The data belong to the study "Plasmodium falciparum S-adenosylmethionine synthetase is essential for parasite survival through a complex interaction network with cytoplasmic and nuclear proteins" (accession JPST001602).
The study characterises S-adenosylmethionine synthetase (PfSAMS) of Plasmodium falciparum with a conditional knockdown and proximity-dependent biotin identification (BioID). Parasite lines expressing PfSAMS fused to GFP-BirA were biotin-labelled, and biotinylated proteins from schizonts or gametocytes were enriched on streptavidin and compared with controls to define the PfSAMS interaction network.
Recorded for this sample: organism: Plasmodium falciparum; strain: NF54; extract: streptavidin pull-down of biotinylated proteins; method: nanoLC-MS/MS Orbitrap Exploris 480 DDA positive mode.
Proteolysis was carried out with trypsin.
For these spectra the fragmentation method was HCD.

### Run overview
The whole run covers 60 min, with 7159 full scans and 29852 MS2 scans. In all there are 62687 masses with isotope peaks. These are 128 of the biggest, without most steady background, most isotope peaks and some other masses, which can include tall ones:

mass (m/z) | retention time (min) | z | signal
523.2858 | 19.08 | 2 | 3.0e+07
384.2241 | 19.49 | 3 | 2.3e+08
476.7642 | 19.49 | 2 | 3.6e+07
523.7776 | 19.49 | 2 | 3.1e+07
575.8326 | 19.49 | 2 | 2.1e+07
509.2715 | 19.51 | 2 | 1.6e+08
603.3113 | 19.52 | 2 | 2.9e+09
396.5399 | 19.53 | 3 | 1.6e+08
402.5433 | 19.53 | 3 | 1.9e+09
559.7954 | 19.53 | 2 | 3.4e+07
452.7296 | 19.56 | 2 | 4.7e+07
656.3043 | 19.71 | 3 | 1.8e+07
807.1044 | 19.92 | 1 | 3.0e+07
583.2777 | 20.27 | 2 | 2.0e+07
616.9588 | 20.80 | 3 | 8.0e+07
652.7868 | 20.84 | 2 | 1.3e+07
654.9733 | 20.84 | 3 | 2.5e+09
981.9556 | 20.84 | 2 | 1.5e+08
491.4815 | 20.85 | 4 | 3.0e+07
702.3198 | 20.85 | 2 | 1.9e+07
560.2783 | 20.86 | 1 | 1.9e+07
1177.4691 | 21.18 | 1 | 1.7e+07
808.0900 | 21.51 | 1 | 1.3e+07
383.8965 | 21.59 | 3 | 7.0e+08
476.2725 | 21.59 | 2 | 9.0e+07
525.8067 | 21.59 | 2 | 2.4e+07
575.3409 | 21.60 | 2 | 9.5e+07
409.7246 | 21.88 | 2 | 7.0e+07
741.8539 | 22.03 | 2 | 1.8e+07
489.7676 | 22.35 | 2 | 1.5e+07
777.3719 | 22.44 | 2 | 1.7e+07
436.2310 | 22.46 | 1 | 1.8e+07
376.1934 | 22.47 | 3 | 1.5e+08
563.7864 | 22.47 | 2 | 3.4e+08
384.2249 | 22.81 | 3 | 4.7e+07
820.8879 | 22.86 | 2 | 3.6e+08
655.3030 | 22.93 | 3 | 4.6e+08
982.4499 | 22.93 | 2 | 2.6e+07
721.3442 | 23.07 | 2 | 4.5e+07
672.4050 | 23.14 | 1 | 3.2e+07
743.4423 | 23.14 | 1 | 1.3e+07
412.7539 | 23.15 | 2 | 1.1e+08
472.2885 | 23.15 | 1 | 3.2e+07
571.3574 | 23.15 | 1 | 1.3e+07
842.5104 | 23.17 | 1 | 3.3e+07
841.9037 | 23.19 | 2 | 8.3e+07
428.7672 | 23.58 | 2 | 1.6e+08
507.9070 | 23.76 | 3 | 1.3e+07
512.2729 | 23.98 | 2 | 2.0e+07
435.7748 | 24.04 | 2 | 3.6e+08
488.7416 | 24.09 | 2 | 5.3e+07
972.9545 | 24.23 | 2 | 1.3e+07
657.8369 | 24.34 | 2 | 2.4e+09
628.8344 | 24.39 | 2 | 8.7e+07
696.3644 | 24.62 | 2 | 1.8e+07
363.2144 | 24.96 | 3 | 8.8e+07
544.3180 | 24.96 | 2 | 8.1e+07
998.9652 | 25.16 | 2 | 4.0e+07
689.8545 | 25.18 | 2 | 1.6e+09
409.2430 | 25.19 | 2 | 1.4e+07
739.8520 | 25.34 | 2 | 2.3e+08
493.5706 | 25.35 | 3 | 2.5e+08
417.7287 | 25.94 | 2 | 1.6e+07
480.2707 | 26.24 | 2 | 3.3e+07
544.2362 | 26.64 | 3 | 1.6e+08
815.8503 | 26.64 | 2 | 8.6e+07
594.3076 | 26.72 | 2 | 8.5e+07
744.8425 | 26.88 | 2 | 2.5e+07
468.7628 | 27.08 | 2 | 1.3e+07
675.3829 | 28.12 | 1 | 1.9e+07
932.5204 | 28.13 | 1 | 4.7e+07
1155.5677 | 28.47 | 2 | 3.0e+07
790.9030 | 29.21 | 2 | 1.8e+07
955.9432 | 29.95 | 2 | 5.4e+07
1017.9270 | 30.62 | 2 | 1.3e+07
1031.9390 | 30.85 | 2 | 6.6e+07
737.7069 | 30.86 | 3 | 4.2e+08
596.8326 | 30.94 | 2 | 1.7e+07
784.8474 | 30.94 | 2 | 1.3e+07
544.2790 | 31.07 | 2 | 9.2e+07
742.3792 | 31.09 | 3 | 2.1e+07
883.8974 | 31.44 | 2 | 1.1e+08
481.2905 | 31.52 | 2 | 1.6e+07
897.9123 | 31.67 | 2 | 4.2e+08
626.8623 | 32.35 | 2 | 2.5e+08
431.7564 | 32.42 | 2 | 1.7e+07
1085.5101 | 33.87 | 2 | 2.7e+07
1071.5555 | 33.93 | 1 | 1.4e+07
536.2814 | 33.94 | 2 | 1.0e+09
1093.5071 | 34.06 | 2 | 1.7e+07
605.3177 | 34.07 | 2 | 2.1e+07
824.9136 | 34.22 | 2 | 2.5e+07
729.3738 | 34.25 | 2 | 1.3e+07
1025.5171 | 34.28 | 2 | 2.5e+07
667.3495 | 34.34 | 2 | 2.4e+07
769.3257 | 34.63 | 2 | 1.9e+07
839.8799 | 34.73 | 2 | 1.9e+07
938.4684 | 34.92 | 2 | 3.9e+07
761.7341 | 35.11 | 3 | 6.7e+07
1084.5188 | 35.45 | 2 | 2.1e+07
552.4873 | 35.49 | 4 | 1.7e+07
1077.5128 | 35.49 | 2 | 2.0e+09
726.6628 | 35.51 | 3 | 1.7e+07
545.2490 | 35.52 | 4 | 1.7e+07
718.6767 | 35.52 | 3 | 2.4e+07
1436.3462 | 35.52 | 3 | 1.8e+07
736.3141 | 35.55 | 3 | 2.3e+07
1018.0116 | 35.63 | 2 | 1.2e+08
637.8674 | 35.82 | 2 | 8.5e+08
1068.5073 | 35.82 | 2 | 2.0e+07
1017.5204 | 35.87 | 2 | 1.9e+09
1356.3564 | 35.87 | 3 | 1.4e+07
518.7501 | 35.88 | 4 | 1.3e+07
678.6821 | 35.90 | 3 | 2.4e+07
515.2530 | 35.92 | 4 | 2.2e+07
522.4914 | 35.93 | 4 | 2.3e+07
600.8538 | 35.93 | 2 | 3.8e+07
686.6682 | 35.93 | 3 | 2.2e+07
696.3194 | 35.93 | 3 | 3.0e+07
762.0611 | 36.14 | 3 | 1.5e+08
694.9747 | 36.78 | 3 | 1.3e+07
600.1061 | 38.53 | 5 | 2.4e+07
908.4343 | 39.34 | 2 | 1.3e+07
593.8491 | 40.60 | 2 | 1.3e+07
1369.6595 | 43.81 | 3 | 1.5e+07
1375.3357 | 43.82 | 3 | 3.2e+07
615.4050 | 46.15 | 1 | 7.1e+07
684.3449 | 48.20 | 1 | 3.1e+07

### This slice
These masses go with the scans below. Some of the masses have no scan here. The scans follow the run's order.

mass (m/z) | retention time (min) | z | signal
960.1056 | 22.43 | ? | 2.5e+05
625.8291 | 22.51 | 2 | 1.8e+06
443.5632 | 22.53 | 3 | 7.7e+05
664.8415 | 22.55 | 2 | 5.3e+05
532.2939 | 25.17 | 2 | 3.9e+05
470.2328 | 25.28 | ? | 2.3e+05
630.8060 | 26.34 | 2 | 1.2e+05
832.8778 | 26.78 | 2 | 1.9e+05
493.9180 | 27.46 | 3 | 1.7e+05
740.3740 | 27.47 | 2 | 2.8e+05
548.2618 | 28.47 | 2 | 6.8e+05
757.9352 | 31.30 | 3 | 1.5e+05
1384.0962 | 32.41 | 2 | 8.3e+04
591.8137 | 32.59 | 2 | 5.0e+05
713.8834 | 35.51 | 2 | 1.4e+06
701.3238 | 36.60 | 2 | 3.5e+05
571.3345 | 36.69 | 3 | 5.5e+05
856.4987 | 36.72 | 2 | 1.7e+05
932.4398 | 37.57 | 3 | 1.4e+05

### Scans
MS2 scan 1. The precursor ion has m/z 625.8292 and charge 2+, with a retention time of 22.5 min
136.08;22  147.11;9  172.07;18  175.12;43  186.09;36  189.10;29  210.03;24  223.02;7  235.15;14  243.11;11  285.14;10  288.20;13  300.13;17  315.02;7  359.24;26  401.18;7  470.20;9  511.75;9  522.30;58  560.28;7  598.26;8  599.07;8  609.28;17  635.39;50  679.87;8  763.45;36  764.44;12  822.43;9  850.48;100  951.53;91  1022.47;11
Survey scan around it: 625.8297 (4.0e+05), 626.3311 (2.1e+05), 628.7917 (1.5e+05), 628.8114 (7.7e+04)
Suggested sequence: GGGQTSQIYAIR
ID confidence: 99%
Alternative assignments: nothing close
What each peak is: 850.48 y7; 951.53 y8; 522.30 y4; 635.39 y5; 175.12 y1; 763.45 y6; 186.09 int(GQ); 359.24 y3; 136.08 imm(Y); 172.07 b3; 300.13 b4; 288.20 y2; 243.11 int(GGQ); 470.20 b6-H2O; 598.26 b7-H2O; 401.18 b5

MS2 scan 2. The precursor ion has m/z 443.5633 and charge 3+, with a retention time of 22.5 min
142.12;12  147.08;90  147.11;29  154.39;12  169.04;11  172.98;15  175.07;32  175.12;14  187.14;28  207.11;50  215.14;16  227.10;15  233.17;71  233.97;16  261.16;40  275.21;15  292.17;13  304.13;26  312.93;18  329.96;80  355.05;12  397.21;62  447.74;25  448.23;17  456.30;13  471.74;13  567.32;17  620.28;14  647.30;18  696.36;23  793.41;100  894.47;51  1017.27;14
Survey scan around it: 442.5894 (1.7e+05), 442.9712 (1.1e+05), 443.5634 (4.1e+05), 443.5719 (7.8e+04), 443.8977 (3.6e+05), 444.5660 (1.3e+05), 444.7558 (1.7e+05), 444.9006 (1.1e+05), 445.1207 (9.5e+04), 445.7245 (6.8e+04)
Suggested sequence: SSFLTPEEYKK
ID confidence: 99%
Alternative assignments: nothing close
What each peak is: 793.41 y6; 147.08 a2; 233.17 int(FL-CO); 397.21 y6^2+; 894.47 y7; 261.16 int(FL); 175.07 b2; 147.11 y1; 187.14 int(LT-CO); 304.13 b3-H2O; 447.74 y7^2+; 696.36 y5; 567.32 y4; 215.14 int(LT); 275.21 y2; 292.17 int(YK)

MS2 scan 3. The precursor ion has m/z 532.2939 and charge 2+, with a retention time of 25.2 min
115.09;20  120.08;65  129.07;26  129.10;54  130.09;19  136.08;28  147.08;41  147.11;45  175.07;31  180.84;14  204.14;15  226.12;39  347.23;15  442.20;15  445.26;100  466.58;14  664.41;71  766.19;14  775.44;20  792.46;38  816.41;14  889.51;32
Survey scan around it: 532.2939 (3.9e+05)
Suggested sequence: SSPQGFITVK
ID confidence: 99%
Alternative assignments: nothing close
What each peak is: 445.26 y8^2+; 664.41 y6; 120.08 imm(F); 129.10 y1-H2O; 147.11 y1; 147.08 a2; 226.12 int(PQ); 792.46 y7; 889.51 y8; 175.07 b2; 775.44 y7-NH3; 130.09 y1-NH3; 347.23 y3

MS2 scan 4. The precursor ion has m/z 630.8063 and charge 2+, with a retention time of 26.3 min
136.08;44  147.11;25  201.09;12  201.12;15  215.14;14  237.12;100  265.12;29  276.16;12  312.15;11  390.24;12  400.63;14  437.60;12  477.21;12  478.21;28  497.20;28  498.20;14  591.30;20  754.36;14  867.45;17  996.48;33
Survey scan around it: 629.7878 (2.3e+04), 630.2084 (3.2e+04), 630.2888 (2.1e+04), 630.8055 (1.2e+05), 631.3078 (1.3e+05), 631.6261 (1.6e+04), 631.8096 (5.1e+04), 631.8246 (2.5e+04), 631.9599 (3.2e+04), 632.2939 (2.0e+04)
Suggested sequence: TYELYLSDEK
ID confidence: 99%
Alternative assignments: nothing close
What each peak is: 237.12 a2; 136.08 imm(Y); 996.48 y8; 265.12 b2; 478.21 y4; 147.11 y1; 591.30 y5; 867.45 y7; 201.12 int(LS); 754.36 y6; 276.16 y2

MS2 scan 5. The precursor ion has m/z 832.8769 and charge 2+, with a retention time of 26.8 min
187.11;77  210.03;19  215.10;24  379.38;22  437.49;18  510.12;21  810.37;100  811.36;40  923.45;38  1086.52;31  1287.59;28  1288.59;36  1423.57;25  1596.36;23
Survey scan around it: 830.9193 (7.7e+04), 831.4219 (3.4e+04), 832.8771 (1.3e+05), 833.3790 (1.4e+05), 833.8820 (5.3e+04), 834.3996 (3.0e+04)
Suggested sequence: DVYSNYLGEENAYK
ID confidence: 90%
Alternative assignments: nothing close
What each peak is: 810.37 y7; 187.11 a2; 923.45 y8; 1288.59 y11 iso1; 1086.52 y9; 1287.59 y11; 215.10 b2

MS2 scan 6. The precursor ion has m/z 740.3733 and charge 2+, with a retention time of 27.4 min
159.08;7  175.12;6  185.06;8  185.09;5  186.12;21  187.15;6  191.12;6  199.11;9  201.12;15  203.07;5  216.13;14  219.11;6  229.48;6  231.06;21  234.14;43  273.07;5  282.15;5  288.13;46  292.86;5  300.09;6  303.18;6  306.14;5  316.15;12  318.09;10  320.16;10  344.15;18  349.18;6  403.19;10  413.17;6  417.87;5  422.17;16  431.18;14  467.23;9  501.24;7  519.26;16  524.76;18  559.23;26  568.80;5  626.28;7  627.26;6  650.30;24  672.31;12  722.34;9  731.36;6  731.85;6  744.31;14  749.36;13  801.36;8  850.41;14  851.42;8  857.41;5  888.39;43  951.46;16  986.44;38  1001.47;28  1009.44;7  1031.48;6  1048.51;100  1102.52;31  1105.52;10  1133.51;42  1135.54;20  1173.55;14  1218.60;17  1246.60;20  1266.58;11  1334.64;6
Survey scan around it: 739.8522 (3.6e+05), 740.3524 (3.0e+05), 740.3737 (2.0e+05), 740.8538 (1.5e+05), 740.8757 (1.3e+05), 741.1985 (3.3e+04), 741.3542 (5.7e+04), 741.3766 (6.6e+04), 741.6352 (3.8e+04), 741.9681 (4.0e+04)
Suggested sequence: DIDREDIEFISK
ID confidence: 99%
Alternative assignments: nothing close
What each peak is: 234.14 y2; 1133.51 b9; 986.44 b8; 1246.60 b10; 344.15 b3; 1218.60 a10; 201.12 a2; 744.31 b6; 216.13 y2-H2O; 316.15 a3; 1105.52 a9; 731.36 p-H2O^2+; 731.85 p-NH3^2+; 568.80 y9^2+
Probable co-eluting peptide: GTFATLSELHC[Carbamidomethyl]DK [z=2] - 159.08 b2; 306.14 b3; 422.17 y3; 559.23 y4; 672.31 y5; 801.36 y6; 888.39 y7; 1001.47 y8; 1102.52 y9

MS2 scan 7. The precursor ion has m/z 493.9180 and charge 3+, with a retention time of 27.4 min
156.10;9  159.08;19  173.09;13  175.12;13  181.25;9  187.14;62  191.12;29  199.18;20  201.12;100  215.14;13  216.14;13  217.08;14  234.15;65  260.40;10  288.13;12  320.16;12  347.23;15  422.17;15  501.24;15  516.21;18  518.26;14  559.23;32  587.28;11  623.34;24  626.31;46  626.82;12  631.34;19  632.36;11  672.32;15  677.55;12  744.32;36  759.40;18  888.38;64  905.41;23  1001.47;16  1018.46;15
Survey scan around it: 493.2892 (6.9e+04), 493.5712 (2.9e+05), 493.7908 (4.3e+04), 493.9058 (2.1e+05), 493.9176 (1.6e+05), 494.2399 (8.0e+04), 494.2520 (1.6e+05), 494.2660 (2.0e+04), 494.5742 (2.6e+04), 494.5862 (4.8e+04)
Suggested sequence: DIDREDIEFISK
ID confidence: 90%
Alternative assignments: nothing close
What each peak is: 201.12 a2; 234.15 y2; 626.31 y10^2+; 744.32 b6; 623.34 y5; 516.21 int(DRED); 347.23 y3; 216.14 y2-H2O
Probable co-eluting peptide: GTFATLSELHC[Carbamidomethyl]DK [z=3] - 159.08 b2; 422.17 y3; 559.23 y4; 672.32 y5; 888.38 y7; 1001.47 y8

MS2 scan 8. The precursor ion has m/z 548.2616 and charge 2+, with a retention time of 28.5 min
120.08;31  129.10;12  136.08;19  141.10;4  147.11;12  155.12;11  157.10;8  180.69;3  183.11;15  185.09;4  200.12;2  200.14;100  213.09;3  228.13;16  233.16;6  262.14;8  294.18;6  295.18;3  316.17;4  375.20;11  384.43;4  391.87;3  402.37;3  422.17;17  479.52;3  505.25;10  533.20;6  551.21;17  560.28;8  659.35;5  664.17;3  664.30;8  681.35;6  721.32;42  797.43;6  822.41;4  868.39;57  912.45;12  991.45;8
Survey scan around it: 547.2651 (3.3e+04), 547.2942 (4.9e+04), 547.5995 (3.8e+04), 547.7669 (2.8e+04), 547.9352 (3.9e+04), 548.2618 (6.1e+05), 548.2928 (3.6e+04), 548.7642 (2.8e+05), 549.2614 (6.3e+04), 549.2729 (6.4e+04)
Suggested sequence: NLFGIEC[Carbamidomethyl]DK
ID confidence: 99%
Alternative assignments: nothing close
What each peak is: 200.14 a2; 868.39 y7; 721.32 y6; 120.08 imm(F); 422.17 y3; 551.21 y4; 228.13 b2; 129.10 y1-H2O; 147.11 y1; 375.20 b3; 262.14 y2; 664.30 y5; 533.20 y4-H2O

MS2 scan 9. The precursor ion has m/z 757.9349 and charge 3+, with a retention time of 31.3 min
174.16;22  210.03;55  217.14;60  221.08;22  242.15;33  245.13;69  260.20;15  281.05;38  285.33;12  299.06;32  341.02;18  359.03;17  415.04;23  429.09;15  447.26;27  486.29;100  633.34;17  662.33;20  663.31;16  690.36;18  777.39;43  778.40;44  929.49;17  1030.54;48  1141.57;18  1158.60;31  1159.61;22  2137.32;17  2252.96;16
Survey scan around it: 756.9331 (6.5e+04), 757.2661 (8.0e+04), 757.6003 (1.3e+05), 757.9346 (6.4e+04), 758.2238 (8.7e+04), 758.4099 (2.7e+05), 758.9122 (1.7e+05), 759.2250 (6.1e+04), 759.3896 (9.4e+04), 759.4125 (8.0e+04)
Suggested sequence: no peptide assigned

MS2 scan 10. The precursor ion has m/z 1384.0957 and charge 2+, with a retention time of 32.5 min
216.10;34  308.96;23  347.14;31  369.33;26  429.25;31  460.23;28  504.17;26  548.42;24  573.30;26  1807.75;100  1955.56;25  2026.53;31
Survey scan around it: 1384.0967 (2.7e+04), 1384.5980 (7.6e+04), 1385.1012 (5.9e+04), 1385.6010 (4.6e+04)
Suggested sequence: SQMILEEEPEENFEEDADEELNK
ID confidence: 60%
Alternative assignments: nothing close
What each peak is: 1807.75 y15; 216.10 b2; 347.14 b3; 460.23 b4; 573.30 b5

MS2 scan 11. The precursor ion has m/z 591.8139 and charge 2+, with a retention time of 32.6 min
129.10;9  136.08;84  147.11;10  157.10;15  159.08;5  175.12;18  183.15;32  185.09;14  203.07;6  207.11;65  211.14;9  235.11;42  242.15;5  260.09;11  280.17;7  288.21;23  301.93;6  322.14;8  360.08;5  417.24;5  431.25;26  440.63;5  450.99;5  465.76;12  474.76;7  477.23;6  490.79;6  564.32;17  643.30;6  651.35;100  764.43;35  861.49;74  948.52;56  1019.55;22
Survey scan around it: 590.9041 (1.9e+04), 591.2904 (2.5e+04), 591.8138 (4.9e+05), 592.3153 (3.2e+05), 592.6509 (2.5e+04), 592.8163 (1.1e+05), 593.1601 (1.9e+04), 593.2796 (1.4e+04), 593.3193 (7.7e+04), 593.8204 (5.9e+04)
Suggested sequence: YASPISFEIR
ID confidence: 99%
Alternative assignments: nothing close
What each peak is: 651.35 y5; 136.08 imm(Y); 861.49 y7; 207.11 a2; 948.52 y8; 235.11 b2; 764.43 y6; 183.15 int(PI-CO); 431.25 y7^2+; 288.21 y2; 1019.55 y9; 175.12 y1; 564.32 y4; 157.10 int(SP-CO); 185.09 int(SP); 465.76 y8-H2O^2+; 211.14 int(PI); 322.14 b3; 474.76 y8^2+; 417.24 y3; 159.08 int(AS)

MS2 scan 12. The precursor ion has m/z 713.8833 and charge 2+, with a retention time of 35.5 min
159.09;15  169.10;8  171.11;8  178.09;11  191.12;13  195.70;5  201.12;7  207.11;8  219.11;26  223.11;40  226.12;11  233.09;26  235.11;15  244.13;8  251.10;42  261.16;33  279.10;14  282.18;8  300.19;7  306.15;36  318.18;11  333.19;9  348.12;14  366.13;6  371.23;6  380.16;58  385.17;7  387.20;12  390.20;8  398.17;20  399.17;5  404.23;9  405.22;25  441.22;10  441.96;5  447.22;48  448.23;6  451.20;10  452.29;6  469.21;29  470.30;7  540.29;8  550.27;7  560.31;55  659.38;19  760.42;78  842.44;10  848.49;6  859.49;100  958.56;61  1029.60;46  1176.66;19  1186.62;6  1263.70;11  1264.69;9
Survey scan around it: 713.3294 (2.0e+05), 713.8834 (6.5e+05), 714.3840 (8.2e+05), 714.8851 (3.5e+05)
Suggested sequence: YSFAVVTVLGENK
ID confidence: 99%
Alternative assignments: nothing close
What each peak is: 859.49 y8; 760.42 y7; 958.56 y9; 380.16 b3-H2O; 560.31 y5; 447.22 y4; 1029.60 y10; 251.10 b2; 223.11 a2; 306.15 int(SFA); 261.16 y2; 469.21 b4; 233.09 b2-H2O; 219.11 int(FA); 405.22 int(SFAV); 398.17 b3; 659.38 y6; 1176.66 y11; 235.11 int(SF); 191.12 int(FA-CO); 1263.70 y12; 318.18 int(FAV); 441.22 a4; 451.20 b4-H2O; 390.20 y3; 171.11 int(AV); 282.18 int(VVT-H2O); 207.11 int(SF-CO); 244.13 y2-NH3; 201.12 int(VT); 300.19 int(VVT); 550.27 b5-H2O; 371.23 int(AVVT)

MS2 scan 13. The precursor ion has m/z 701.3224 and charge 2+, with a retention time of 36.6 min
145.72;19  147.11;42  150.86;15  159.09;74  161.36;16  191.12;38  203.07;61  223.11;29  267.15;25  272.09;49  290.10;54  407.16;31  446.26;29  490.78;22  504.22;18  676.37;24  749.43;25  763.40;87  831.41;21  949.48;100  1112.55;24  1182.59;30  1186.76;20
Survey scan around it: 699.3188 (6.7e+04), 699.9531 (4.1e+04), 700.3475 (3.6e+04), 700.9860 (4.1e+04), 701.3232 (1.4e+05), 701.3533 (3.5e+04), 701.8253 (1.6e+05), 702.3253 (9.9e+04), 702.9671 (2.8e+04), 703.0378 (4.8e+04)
Suggested sequence: SDSYWSVMDALK
ID confidence: 99%
Alternative assignments: nothing close
What each peak is: 949.48 y8; 763.40 y7; 159.09 imm(W); 203.07 b2; 290.10 b3; 272.09 b3-H2O; 147.11 y1; 446.26 y4; 676.37 y6; 1112.55 y9

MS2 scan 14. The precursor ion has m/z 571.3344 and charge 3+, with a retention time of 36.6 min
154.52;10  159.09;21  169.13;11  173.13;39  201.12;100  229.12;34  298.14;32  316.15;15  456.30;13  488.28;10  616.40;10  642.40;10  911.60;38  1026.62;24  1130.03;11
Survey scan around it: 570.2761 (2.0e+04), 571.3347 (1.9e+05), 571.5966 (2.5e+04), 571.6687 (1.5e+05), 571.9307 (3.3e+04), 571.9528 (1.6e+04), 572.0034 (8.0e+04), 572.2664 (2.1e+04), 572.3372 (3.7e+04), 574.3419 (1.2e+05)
Suggested sequence: DLSIGSIDPVVVELKK
ID confidence: 90%
Alternative assignments: nothing close
What each peak is: 201.12 a2; 911.60 y8; 229.12 b2; 298.14 b3-H2O; 1026.62 y9; 316.15 b3; 456.30 y8^2+; 616.40 y5

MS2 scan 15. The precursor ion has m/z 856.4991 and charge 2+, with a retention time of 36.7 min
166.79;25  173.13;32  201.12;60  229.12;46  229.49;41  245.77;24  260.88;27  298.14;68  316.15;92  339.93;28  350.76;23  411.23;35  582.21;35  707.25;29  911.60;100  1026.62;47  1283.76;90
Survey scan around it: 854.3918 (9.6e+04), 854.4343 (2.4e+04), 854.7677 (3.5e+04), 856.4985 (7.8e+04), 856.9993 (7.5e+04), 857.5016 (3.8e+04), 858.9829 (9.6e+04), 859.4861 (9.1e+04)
The same neutral mass as scan 14, in a different charge state and at about the same time. The peaks in common include that scan's b2, b3, y8 and y9.
Suggested sequence: DLSIGSIDPVVVELKK
ID confidence: 90%
Alternative assignments: nothing close
What each peak is: 911.60 y8; 316.15 b3; 1283.76 y12; 298.14 b3-H2O; 201.12 a2; 1026.62 y9; 229.12 b2; 411.23 b4-H2O

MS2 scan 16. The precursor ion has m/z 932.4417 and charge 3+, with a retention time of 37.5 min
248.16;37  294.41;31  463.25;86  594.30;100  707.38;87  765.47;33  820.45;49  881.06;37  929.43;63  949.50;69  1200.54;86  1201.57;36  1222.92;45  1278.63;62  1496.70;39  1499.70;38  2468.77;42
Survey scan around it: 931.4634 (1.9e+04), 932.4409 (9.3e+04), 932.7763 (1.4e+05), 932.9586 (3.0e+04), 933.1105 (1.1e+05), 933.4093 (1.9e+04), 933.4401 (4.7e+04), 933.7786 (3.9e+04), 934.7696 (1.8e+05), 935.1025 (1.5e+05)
Suggested sequence: VKDLDDENVGDVSMDDVELIMSQTK
ID confidence: 90%
Alternative assignments: nothing close
What each peak is: 594.30 y5; 707.38 y6; 463.25 y4; 1200.54 b11; 949.50 y8; 929.43 b8; 1278.63 y11; 820.45 y7; 1496.70 y13; 248.16 y2

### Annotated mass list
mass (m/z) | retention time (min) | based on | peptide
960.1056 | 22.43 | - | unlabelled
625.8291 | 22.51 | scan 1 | GGGQTSQIYAIR
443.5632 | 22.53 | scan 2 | SSFLTPEEYKK
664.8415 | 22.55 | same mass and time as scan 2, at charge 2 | SSFLTPEEYKK
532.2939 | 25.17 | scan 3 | SSPQGFITVK
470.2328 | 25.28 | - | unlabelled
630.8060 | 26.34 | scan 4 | TYELYLSDEK
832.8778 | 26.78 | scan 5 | DVYSNYLGEENAYK
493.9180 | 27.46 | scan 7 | DIDREDIEFISK
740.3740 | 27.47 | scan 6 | DIDREDIEFISK
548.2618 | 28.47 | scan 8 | NLFGIEC[Carbamidomethyl]DK
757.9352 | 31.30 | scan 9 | unlabelled
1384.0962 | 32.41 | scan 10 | SQMILEEEPEENFEEDADEELNK (uncertain)
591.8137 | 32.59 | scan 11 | YASPISFEIR
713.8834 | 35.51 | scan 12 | YSFAVVTVLGENK
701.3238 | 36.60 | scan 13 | SDSYWSVMDALK
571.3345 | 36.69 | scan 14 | DLSIGSIDPVVVELKK
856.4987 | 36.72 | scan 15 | DLSIGSIDPVVVELKK
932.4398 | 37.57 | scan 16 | VKDLDDENVGDVSMDDVELIMSQTK